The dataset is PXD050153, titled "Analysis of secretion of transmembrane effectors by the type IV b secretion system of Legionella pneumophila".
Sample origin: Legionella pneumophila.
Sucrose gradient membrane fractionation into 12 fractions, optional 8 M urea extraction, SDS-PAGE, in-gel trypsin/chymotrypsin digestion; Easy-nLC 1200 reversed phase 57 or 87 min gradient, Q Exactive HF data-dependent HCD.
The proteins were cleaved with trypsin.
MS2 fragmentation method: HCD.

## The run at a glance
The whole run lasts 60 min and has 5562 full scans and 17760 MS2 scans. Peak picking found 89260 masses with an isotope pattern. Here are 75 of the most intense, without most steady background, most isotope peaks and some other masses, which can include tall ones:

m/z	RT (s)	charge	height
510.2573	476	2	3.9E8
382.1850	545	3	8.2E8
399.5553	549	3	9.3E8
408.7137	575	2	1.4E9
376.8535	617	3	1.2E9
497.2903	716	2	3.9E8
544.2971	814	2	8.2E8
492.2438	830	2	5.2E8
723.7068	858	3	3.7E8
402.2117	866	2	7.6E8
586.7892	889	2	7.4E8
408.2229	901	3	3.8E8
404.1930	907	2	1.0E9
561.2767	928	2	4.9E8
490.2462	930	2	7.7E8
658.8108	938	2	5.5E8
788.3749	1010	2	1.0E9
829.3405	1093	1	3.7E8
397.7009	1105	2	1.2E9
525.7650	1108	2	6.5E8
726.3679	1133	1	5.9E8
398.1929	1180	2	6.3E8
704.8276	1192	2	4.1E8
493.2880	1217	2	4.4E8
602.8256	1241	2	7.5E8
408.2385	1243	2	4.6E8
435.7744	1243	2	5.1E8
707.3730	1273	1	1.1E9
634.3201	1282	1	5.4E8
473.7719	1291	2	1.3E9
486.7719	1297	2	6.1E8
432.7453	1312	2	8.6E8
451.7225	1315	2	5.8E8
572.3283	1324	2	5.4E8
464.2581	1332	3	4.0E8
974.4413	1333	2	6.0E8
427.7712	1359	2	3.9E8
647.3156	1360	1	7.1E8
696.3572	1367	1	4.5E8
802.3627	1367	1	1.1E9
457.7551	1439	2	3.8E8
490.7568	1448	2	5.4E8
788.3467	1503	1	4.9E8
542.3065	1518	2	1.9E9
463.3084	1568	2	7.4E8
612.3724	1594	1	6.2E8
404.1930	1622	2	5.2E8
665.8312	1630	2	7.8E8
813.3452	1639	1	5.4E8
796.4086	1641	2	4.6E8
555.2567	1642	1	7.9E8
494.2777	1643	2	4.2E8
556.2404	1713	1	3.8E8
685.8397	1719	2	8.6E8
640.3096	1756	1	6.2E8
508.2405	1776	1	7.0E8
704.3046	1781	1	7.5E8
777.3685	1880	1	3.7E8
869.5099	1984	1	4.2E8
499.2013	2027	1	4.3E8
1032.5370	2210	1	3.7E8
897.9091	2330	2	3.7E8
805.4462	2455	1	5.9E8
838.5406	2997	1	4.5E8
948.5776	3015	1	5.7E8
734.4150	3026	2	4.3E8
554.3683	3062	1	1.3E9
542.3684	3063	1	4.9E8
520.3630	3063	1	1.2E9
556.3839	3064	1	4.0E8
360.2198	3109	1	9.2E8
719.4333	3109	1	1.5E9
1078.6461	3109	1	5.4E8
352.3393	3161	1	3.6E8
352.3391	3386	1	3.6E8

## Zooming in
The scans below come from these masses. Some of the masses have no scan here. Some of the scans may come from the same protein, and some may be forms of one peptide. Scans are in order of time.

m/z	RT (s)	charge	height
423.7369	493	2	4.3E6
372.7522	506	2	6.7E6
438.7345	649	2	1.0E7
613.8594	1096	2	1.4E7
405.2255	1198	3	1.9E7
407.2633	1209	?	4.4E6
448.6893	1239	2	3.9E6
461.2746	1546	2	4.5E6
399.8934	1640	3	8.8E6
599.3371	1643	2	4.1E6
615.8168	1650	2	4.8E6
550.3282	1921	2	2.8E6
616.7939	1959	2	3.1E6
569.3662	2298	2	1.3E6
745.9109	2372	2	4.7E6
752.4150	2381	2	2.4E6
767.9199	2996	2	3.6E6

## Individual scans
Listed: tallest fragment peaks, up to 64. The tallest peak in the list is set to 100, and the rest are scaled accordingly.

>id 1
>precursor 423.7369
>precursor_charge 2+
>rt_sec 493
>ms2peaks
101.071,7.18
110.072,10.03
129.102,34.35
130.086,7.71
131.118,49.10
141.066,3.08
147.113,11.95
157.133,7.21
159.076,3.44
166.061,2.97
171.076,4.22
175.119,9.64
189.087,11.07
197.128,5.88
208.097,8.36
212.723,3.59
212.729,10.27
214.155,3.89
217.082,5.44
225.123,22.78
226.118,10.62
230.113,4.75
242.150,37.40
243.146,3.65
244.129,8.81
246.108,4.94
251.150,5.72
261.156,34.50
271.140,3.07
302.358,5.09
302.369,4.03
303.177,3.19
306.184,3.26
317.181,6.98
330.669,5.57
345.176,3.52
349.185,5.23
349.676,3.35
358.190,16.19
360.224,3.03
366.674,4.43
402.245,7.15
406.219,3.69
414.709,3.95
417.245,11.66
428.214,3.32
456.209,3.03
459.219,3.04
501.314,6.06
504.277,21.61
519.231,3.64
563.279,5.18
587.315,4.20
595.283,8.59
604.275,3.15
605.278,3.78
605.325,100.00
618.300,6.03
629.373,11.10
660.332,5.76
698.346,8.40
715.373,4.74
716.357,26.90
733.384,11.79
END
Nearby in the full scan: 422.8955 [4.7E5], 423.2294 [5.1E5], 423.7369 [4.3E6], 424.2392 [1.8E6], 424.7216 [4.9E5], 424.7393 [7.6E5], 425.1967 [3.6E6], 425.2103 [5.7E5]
Rank 1: LQTSGVNK
Conf.: very strong, 99%
From: S49 family peptidase (sppA, A0A378K8U2)
Ion assignments:
mz,ion
101.07,Imm-Q
129.10,y1-H2O
130.09,y1-NH3
147.11,y1
171.08,int TS-H2O
189.09,int TS
214.16,a2
225.12,b2-NH3
230.11,int QT
242.15,b2
243.15,y2-H2O
244.13,y2-NH3
246.11,int TSG
261.16,y2
271.14,int GVN
345.18,int TSGV
358.19,y7-H2O++
360.22,y3
417.25,y4
504.28,y5
587.32,y6-H2O
605.33,y6
715.37,y7-H2O
716.36,y7-NH3
733.38,y7

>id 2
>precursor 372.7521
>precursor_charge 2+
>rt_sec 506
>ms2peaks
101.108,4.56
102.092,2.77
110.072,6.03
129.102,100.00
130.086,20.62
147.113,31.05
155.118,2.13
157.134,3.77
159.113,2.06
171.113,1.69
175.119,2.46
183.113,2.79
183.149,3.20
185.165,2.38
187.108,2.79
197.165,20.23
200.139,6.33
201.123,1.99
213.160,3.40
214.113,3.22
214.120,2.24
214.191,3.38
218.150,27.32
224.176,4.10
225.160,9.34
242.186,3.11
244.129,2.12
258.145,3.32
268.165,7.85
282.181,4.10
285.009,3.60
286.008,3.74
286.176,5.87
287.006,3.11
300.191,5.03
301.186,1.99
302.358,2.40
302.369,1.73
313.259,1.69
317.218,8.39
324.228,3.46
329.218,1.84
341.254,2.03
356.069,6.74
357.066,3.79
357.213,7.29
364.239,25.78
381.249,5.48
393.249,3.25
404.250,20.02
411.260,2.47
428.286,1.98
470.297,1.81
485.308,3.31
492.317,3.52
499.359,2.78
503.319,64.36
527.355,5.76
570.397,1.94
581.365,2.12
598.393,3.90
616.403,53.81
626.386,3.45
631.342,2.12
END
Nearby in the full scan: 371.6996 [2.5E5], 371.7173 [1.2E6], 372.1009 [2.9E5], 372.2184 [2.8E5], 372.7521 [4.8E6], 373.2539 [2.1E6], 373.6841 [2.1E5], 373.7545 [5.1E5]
Rank 1: KIVSVAK
Conf.: very strong, 99%
From: S49 family peptidase (sppA, A0A378K8U2)
Ion assignments:
mz,ion
101.11,a1
129.10,y1-H2O
130.09,y1-NH3
147.11,y1
159.11,int VS-CO
171.11,int VA
185.17,int IV-CO
187.11,int VS
200.14,y2-H2O
201.12,y2-NH3
213.16,int IV
214.19,a2
218.15,y2
224.18,b2-H2O
225.16,b2-NH3
242.19,b2
258.15,int SVA
268.17,int VSV-H2O
286.18,int VSV
300.19,y3-NH3
313.26,a3
317.22,y3
324.23,b3-NH3
341.25,b3
357.21,int VSVA
364.24,prec-NH3++
404.25,y4
411.26,b4-NH3
428.29,b4
485.31,y5-H2O
499.36,a5
503.32,y5
527.36,b5
570.40,a6
581.37,b6-NH3
598.39,b6
616.40,y6

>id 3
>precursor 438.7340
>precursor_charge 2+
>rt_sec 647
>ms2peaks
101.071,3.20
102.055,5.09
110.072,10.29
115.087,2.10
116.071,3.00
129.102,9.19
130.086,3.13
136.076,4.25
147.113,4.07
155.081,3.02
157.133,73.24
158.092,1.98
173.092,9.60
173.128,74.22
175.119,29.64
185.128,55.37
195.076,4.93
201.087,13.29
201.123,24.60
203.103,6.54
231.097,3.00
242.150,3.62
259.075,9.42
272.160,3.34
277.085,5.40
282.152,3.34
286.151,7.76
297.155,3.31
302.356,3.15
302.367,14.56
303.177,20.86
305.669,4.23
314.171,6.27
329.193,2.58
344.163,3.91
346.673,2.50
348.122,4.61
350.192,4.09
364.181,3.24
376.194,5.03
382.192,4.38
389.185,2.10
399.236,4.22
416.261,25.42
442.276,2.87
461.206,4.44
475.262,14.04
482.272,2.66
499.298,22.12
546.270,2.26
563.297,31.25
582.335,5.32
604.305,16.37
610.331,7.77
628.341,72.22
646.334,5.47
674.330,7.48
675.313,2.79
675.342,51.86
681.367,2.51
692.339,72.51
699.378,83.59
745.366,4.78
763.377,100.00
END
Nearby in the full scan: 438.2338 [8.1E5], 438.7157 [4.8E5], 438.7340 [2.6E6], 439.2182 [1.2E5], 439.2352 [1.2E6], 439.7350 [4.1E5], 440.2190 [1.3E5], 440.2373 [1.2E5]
Rank 1: IAEM[Oxidation]IQR
Conf.: very strong, 99%
From: Ribosome-binding factor A (rbfA, Q5ZRV5)
Ion assignments:
mz,ion
101.07,Imm-Q
102.06,Imm-E
157.13,a2
158.09,y1-NH3
173.09,int AE-CO
175.12,y1
185.13,b2
201.09,int AE
242.15,int IQ
259.08,int EM[Oxidation]-H2O
277.09,int EM[Oxidation]
282.15,y4++
286.15,y2-NH3
303.18,y2
314.17,b3
346.67,y5++
348.12,int AEM[Oxidation]
350.19,y6-CH4SO++
382.19,y6++
389.19,int M[Oxidation]IQ
399.24,y3-NH3
416.26,y3
461.21,b4
499.30,y4-CH4SO
546.27,y4-NH3
563.30,y4
628.34,y5-CH4SO
674.33,y5-H2O
675.31,y5-NH3
692.34,y5
699.38,y6-CH4SO
745.37,y6-H2O
763.38,y6

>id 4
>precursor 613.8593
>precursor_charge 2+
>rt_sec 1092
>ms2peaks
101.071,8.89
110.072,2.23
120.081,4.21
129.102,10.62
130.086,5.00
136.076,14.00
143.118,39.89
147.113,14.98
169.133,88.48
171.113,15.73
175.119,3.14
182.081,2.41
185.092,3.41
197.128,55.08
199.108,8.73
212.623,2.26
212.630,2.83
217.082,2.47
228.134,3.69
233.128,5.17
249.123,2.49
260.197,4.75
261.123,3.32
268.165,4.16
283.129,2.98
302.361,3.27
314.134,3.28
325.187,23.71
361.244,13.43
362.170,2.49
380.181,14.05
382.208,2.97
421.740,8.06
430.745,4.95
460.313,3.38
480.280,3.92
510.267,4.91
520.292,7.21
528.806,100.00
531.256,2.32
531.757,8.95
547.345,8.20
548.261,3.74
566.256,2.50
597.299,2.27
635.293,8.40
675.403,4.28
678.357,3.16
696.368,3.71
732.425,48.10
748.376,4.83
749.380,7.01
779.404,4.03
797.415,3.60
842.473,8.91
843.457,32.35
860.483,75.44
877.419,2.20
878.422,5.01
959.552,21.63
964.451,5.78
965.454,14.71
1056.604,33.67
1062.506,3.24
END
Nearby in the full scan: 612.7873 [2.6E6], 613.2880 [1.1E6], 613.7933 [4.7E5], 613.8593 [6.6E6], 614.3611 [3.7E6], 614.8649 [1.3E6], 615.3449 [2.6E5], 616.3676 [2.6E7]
Rank 1: AVPVQGQSVTLK
Conf.: very strong, 99%
From: Enhanced entry protein EnhB (JBK99_11455, A0AAN2UXY0)
Ion assignments:
mz,ion
101.07,Imm-Q
129.10,y1-H2O
130.09,y1-NH3
143.12,a2
147.11,y1
169.13,int VP-CO
171.11,b2
197.13,int VP
228.13,int VQ
260.20,y2
268.17,b3
325.19,int PVQ
361.24,y3
382.21,int PVQG
421.74,y8-H2O++
430.75,y8++
460.31,y4
480.28,y9++
510.27,int PVQGQ
520.29,y10-NH3++
528.81,y10++
547.35,y5
597.30,int PVQGQS
675.40,y6
732.43,y7
842.47,y8-H2O
843.46,y8-NH3
860.48,y8
959.55,y9
1056.60,y10

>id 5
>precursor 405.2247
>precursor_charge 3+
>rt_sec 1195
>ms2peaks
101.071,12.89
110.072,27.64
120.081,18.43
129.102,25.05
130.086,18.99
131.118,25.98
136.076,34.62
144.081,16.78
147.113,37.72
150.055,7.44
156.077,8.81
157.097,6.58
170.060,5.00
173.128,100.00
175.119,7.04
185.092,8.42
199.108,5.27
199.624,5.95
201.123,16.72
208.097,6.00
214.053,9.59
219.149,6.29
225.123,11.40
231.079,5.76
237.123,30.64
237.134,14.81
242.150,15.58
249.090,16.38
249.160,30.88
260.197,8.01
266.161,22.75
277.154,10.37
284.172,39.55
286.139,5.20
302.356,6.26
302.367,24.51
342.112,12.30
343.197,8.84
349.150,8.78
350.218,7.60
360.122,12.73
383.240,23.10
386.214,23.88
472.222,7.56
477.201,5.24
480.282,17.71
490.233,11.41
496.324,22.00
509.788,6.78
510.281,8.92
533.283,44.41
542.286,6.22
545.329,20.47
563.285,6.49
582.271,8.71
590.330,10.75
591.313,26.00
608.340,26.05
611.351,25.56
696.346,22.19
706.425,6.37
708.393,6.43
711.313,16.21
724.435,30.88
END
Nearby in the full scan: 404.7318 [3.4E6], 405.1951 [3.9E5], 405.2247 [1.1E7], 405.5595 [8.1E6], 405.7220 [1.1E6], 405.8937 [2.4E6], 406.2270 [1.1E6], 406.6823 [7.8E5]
Rank 1: LQTM[Oxidation]LDIVHK
Conf.: very strong, 99%
From: S49 family peptidase (sppA, A0A378K8U2)
Ion assignments:
mz,ion
101.07,Imm-Q
110.07,Imm-H
129.10,y1-H2O
130.09,y1-NH3
147.11,y1
225.12,b2-NH3
242.15,b2
266.16,y2-H2O
284.17,y2
343.20,b3
350.22,int IVH
383.24,y3
472.22,b4-H2O
477.20,int TM[Oxidation]LD
490.23,b4
496.32,y4
611.35,y5
706.43,y6-H2O
724.44,y6

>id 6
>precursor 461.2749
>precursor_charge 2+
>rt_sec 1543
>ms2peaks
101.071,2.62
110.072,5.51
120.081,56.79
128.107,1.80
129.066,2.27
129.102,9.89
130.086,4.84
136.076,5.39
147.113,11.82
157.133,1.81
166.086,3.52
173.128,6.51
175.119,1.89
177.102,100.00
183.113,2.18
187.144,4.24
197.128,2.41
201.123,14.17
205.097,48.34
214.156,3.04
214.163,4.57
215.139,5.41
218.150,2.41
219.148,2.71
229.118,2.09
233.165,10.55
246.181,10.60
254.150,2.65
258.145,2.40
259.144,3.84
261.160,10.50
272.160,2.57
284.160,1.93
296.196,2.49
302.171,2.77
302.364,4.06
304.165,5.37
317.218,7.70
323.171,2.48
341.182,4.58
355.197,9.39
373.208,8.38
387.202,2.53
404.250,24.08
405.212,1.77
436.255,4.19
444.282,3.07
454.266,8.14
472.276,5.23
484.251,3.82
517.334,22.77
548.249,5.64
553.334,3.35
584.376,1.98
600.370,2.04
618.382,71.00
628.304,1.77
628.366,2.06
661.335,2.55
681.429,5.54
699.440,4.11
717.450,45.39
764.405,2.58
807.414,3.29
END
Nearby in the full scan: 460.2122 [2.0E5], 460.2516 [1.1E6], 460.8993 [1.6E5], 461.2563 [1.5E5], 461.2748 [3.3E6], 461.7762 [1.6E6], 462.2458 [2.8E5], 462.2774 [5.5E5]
Rank 1: GFVTISAVK
Conf.: very strong, 99%
From: Ribosome-binding factor A (rbfA, Q5ZRV5)
Ion assignments:
mz,ion
120.08,Imm-F
129.10,y1-H2O
130.09,y1-NH3
147.11,y1
173.13,int VT-CO
177.10,a2
183.11,int VT-H2O
187.14,int TI-CO
197.13,int TI-H2O
201.12,int VT
205.10,b2
215.14,int TI
246.18,y2
254.15,int ISA-H2O
258.15,int SAV
272.16,int ISA
284.16,int TIS-H2O
302.17,int TIS
304.17,b3
317.22,y3
373.21,int TISA
387.20,b4-H2O
404.25,y4
405.21,b4
517.33,y5
600.37,y6-H2O
618.38,y6
699.44,y7-H2O
717.45,y7

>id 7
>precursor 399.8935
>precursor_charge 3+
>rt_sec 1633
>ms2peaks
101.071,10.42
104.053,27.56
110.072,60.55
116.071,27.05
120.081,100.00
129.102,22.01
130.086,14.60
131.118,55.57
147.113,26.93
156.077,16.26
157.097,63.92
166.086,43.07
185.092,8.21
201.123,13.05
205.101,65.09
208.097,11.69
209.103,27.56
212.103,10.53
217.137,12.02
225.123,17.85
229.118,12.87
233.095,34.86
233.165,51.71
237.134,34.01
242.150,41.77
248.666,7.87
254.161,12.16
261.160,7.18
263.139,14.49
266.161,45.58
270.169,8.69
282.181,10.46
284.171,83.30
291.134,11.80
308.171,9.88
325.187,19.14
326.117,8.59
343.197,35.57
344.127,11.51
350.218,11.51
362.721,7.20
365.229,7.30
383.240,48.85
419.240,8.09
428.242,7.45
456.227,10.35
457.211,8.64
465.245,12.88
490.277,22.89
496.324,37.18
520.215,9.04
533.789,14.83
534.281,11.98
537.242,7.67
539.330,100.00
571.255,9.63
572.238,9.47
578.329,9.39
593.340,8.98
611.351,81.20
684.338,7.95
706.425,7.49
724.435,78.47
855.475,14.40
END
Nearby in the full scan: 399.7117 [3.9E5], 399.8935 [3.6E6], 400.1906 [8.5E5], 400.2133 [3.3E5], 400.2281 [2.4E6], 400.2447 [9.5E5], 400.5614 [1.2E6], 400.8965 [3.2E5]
Against scan 5, the neutral mass is about 15.99 Da lighter. Recurring here: that scan's b2, b3, y1, y2, y3, y4, y5 and y6.
Rank 1: LQTMLDIVHK
Conf.: very strong, 99%
From: S49 family peptidase (sppA, A0A378K8U2)
Ion assignments:
mz,ion
101.07,Imm-Q
104.05,Imm-M
110.07,Imm-H
129.10,y1-H2O
130.09,y1-NH3
147.11,y1
201.12,int LD-CO
205.10,int TM-CO
225.12,b2-NH3
229.12,int LD
233.10,int TM
237.13,int VH
242.15,b2
248.67,y4++
266.16,y2-H2O
284.17,y2
325.19,b3-H2O
343.20,b3
350.22,int IVH
362.72,y6++
365.23,y3-H2O
383.24,y3
419.24,y7-H2O++
428.24,y7++
456.23,b4-H2O
457.21,b4-NH3
465.25,int DIVH
496.32,y4
533.79,y9-H2O++
534.28,y9-NH3++
593.34,y5-H2O
611.35,y5
684.34,b6-H2O
706.43,y6-H2O
724.44,y6
855.48,y7

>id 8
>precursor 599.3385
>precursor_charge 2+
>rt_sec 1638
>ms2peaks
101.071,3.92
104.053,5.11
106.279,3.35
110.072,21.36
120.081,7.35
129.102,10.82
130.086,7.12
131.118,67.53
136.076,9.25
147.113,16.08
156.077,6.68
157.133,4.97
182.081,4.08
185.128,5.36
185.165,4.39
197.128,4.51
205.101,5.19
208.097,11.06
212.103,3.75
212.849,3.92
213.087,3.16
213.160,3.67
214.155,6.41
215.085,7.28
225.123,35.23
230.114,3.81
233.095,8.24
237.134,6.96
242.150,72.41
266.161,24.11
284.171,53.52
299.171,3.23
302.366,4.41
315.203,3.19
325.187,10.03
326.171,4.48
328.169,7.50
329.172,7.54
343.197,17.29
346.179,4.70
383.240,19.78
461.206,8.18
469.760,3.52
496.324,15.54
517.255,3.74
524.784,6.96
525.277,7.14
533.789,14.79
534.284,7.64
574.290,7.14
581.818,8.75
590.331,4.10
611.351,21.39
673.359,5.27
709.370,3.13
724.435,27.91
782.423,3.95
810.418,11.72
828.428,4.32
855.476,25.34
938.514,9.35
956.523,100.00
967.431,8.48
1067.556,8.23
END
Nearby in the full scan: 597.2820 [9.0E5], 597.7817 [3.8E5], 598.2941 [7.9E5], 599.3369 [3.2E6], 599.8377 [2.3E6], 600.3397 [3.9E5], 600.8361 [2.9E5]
The same neutral mass as scan 7, in a different charge state and at about the same time. Shared peaks include that scan's b3, y1, y2, y3, y4, y5, y6 and y7.
Rank 1: LQTMLDIVHK
Conf.: very strong, 99%
From: S49 family peptidase (sppA, A0A378K8U2)
Ion assignments:
mz,ion
101.07,Imm-Q
104.05,Imm-M
110.07,Imm-H
129.10,y1-H2O
130.09,y1-NH3
147.11,y1
185.17,int IV-CO
205.10,int TM-CO
212.10,int QT-H2O
213.16,int IV
214.16,a2
215.09,int TM-H2O
225.12,b2-NH3
230.11,int QT
233.10,int TM
237.13,int VH
242.15,b2
266.16,y2-H2O
284.17,y2
315.20,a3
325.19,b3-H2O
326.17,b3-NH3
328.17,int TML-H2O
343.20,b3
346.18,int TML
383.24,y3
461.21,int TMLD
469.76,y8-H2O++
496.32,y4
533.79,y9-H2O++
534.28,y9-NH3++
590.33,prec-H2O++
611.35,y5
724.44,y6
855.48,y7
938.51,y8-H2O
956.52,y8
1067.56,y9-NH3

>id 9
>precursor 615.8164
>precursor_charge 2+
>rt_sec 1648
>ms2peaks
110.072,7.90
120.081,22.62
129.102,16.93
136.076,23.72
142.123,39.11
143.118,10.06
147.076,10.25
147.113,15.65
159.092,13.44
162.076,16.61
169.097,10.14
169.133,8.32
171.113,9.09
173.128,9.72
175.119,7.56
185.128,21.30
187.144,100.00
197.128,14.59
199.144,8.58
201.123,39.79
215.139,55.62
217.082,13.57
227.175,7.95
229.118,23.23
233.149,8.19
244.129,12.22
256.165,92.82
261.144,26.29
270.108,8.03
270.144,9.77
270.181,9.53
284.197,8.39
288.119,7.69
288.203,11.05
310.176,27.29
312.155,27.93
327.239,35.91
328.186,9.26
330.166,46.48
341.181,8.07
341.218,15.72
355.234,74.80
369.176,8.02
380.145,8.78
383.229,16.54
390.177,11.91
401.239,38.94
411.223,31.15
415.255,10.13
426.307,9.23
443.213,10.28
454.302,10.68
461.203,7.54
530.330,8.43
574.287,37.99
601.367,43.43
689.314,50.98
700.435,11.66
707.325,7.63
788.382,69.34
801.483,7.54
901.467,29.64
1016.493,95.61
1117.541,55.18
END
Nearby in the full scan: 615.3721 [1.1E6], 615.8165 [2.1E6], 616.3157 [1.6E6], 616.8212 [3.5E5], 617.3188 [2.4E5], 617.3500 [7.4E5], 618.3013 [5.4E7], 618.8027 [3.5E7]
Rank 1: ITDIVDYTYK
Conf.: very strong, 99%
From: S49 family peptidase (sppA, A0A378K8U2)
Ion assignments:
mz,ion
129.10,y1-H2O
136.08,Imm-Y
147.11,y1
187.14,a2
197.13,b2-H2O
201.12,int DI-CO
215.14,b2
217.08,int TD
229.12,int DI
310.18,y2
312.16,b3-H2O
328.19,int DIV
330.17,b3
380.15,int DYT
411.22,y3
443.21,int DIVD
574.29,y4
689.31,y5
788.38,y6
901.47,y7
1016.49,y8
1117.54,y9

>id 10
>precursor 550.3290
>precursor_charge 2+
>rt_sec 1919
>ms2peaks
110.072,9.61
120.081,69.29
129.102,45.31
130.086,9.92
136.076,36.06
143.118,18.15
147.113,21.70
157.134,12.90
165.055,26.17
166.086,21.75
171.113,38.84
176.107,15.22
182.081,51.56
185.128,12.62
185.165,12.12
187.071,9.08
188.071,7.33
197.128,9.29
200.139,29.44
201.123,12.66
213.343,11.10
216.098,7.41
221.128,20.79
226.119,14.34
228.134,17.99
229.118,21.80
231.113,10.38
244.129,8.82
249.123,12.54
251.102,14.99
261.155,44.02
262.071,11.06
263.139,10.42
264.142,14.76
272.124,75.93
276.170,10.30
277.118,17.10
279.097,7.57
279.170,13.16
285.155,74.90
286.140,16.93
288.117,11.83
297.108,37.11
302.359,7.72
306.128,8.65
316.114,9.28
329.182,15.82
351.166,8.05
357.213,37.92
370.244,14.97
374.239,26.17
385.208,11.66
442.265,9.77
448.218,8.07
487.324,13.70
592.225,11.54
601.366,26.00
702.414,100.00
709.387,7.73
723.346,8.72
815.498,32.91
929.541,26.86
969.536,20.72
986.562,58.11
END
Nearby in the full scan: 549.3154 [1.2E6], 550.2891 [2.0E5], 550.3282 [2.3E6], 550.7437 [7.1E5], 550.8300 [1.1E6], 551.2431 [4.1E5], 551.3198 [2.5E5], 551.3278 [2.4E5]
Rank 1: LGNLTNLLNK
Conf.: very strong, 99%
From: Carbonic anhydrase (cynT_2, A0A378KEX3)
Ion assignments:
mz,ion
129.10,y1-H2O
130.09,y1-NH3
143.12,a2
147.11,y1
171.11,b2
244.13,y2-NH3
261.16,y2
285.16,b3
329.18,int NLT
357.21,y3-NH3
374.24,y3
442.27,int LTNL
487.32,y4
601.37,y5
702.41,y6
709.39,b7-NH3
815.50,y7
929.54,y8
969.54,y9-NH3
986.56,y9

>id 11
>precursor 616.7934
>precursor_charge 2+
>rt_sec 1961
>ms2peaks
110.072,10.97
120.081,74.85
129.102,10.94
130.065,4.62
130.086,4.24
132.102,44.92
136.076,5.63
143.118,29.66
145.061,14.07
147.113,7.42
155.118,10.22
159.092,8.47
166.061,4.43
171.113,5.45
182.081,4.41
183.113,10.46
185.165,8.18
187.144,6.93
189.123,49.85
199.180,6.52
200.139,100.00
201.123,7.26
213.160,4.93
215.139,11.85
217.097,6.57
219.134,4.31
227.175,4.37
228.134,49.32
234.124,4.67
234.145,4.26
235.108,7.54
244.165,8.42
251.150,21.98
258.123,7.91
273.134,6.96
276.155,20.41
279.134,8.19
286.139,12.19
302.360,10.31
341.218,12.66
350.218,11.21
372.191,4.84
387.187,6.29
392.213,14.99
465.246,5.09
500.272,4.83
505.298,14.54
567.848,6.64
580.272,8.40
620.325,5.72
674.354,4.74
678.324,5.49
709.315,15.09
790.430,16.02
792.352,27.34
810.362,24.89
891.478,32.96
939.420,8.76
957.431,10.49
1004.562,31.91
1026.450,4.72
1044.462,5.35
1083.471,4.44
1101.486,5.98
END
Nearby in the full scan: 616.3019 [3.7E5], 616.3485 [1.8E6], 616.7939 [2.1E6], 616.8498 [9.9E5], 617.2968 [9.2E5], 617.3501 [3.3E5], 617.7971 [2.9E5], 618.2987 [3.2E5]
Rank 1: LHVDDETFSGL
Conf.: very strong, 99%
From: S49 family peptidase (sppA, A0A378K8U2)
Ion assignments:
mz,ion
110.07,Imm-H
120.08,Imm-F
132.10,y1
171.11,y2-H2O
189.12,y2
251.15,b2
276.16,y3
350.22,b3
465.25,b4
580.27,b5
709.32,b6
792.35,b7-H2O
810.36,b7
939.42,b8-H2O
957.43,b8
1026.45,b9-H2O
1044.46,b9
1083.47,b10-H2O
1101.49,b10

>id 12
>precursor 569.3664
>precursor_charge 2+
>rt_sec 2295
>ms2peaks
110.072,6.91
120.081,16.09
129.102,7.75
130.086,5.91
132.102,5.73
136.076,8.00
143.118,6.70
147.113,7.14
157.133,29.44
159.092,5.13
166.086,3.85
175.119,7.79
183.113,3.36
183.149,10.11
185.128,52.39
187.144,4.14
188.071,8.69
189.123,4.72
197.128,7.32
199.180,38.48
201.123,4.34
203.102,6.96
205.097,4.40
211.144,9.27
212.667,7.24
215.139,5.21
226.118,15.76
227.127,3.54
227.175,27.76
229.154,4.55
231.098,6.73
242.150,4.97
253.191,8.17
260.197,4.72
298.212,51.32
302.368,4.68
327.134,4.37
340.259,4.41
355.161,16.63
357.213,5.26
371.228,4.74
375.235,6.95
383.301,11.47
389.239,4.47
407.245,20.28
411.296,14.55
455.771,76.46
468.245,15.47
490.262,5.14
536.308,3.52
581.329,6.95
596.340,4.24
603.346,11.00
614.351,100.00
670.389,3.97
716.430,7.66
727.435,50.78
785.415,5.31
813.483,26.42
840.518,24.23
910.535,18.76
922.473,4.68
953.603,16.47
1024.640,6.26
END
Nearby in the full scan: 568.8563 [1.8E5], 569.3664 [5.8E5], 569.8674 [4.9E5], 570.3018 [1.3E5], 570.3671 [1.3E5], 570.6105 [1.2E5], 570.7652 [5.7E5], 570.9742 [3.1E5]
Rank 1: LALIIPQEIK
Conf.: very strong, 99%
From: Ribosome-binding factor A (rbfA, Q5ZRV5)
Ion assignments:
mz,ion
129.10,y1-H2O
130.09,y1-NH3
147.11,y1
157.13,a2
183.15,int IP-CO
185.13,b2
211.14,int IP
226.12,int PQ
260.20,y2
298.21,b3
340.26,int LII
355.16,int PQE
371.23,y3-H2O
383.30,a4
389.24,y3
411.30,b4
468.25,int IPQE
596.34,y5-H2O
614.35,y5
727.44,y6
840.52,y7
953.60,y8
1024.64,y9
Looks chimeric with: LLPPLIDTVR (2+, m/z 568.86): y1 175.12, b2 227.18, y3 375.24, y4 490.26, y5 603.35, y6 716.43, y7 813.48, y8 910.54

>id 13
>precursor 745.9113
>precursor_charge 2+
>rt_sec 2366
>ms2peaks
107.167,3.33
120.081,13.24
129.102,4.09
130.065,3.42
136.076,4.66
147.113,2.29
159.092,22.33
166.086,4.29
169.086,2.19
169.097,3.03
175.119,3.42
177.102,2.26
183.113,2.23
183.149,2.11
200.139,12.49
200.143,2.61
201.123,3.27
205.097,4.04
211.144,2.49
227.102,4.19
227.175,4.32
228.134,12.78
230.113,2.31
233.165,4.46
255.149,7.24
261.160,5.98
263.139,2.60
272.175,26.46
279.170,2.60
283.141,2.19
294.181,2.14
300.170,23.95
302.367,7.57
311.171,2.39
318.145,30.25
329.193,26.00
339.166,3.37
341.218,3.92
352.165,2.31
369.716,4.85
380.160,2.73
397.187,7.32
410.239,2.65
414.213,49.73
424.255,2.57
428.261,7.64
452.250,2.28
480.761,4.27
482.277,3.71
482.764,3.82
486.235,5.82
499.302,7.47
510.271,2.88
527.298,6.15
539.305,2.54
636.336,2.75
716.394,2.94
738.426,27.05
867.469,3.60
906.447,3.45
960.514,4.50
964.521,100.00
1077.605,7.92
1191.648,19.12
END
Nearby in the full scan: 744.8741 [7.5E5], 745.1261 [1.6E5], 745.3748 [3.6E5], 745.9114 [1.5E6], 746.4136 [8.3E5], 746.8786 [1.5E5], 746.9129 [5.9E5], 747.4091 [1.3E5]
Rank 1: WLNLPEPNVVPGR
Conf.: very strong, 99%
From: Apolipoprotein N-acyltransferase (cutE, A0A378K3L9)
Ion assignments:
mz,ion
159.09,Imm-W
175.12,y1
183.15,int LP-CO
200.14,int LN-CO
211.14,int LP
227.10,int PE
228.13,int LN
272.18,a2
300.17,b2
311.17,int PNV
329.19,y3
341.22,int LNL
369.72,y7++
397.19,b3-NH3
410.24,int PNVV
414.21,b3
428.26,y4
482.76,y9++
499.30,a4
510.27,b4-NH3
527.30,b4
539.31,y10++
636.34,int PEPNVV
738.43,y7
867.47,y8
964.52,y9
1077.61,y10
1191.65,y11

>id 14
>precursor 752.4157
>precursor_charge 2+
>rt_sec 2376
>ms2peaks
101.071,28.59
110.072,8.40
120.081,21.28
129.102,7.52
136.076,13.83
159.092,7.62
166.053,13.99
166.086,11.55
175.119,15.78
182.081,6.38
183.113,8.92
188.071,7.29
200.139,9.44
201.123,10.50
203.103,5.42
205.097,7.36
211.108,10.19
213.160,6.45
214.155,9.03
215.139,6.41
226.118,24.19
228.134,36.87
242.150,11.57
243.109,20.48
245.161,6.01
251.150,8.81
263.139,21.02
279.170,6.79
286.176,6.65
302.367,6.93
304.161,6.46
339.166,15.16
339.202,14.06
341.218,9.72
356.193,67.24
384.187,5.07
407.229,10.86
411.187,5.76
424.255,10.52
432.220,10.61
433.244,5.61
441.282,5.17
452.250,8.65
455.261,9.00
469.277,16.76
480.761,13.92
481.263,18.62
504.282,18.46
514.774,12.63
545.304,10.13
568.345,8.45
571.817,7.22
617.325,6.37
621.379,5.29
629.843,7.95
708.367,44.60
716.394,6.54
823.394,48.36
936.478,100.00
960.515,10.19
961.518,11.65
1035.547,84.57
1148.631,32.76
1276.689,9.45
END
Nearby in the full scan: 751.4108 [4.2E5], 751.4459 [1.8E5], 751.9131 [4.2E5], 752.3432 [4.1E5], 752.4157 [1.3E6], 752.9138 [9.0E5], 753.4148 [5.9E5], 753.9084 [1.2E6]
Rank 1: LNQLVIDYLQER
Conf.: very strong, 99%
From: S49 family peptidase (sppA, A0A378K8U2)
Ion assignments:
mz,ion
101.07,Imm-Q
136.08,Imm-Y
175.12,y1
200.14,a2
211.11,b2-NH3
213.16,int LV
214.16,int QL-CO
228.13,b2
242.15,int QL
243.11,int NQ
304.16,y2
339.17,b3-NH3
341.22,int QLV
356.19,b3
432.22,y3
441.28,a4
452.25,b4-NH3
455.26,int NQLV
469.28,b4
545.30,y4
568.35,b5
629.84,y10-H2O++
708.37,y5
823.39,y6
936.48,y7
1035.55,y8
1148.63,y9
1276.69,y10

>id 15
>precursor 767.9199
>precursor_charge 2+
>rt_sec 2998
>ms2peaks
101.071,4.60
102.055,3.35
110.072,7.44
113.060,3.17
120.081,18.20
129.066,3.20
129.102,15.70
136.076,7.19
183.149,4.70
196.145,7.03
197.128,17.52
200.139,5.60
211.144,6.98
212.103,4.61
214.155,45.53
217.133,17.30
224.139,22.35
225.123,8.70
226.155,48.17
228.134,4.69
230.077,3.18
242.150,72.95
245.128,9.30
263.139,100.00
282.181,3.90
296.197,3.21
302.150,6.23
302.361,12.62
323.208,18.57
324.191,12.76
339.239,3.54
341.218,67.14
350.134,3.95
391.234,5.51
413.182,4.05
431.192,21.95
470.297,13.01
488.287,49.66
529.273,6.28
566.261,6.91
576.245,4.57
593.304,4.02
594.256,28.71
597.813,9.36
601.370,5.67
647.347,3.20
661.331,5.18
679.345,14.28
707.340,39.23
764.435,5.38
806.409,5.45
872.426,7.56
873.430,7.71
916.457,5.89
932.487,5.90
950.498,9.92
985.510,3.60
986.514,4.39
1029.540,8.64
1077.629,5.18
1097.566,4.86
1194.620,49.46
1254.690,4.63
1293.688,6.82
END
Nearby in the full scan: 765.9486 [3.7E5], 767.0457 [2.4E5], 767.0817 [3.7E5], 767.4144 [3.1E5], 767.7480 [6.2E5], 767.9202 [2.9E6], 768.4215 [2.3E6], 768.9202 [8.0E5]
Rank 1: QLVPFGEYIPKPF
Conf.: very strong, 99%
From: Apolipoprotein N-acyltransferase (cutE, A0A378K3L9)
Ion assignments:
mz,ion
101.07,a1
102.06,Imm-E
120.08,Imm-F
136.08,Imm-Y
183.15,int IP-CO
197.13,int VP
211.14,int IP
214.16,a2
224.14,b2-H2O
225.12,b2-NH3
226.16,int PK
242.15,b2
245.13,y2-H2O
263.14,y2
302.15,int PFG
323.21,b3-H2O
324.19,b3-NH3
339.24,int IPK
341.22,b3
350.13,int GEY
391.23,y3
431.19,int PFGE
488.29,y4
594.26,int PFGEY
597.81,y10++
601.37,y5
647.35,y11++
707.34,int PFGEYI
764.44,y6
916.46,b8-H2O
932.49,y8-H2O
950.50,y8
1029.54,b9-H2O
1097.57,y9
1194.62,y10
1254.69,b11-H2O
1293.69,y11

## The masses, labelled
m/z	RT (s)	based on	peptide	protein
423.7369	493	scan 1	LQTSGVNK	sppA
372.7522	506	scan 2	KIVSVAK	sppA
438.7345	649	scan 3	IAEM[Oxidation]IQR	rbfA
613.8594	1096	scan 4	AVPVQGQSVTLK	Enhanced entry protein EnhB (A0AAN2UXY0)
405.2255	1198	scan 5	LQTM[Oxidation]LDIVHK	sppA
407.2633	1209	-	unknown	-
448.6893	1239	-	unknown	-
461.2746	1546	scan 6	GFVTISAVK	rbfA
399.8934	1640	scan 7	LQTMLDIVHK	sppA
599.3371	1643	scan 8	LQTMLDIVHK	sppA
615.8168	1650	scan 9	ITDIVDYTYK	sppA
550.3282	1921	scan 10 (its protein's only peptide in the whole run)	LGNLTNLLNK	Carbonic anhydrase (A0A378KEX3) (rests on one peptide)
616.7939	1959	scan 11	LHVDDETFSGL	sppA
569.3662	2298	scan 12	LALIIPQEIK	rbfA
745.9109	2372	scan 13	WLNLPEPNVVPGR	cutE
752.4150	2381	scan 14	LNQLVIDYLQER	sppA
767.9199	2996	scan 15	QLVPFGEYIPKPF	cutE

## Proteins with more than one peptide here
- Scans 1, 2, 5, 7, 8, 9, 11 and 14: 6 peptides of S49 family peptidase (sppA, A0A378K8U2). These scans cover residues 17-28, 52-58, 193-200, 217-226, 240-250 and 279-288 of its 318 residues.
- Scans 3, 6 and 12: 3 peptides of Ribosome-binding factor A (rbfA, Q5ZRV5). These scans cover residues 11-17, 19-28 and 34-42 of its 123 residues.
- Scans 13 and 15: 2 peptides of Apolipoprotein N-acyltransferase (cutE, A0A378K3L9). These scans cover residues 338-350 and 356-368 of its 511 residues.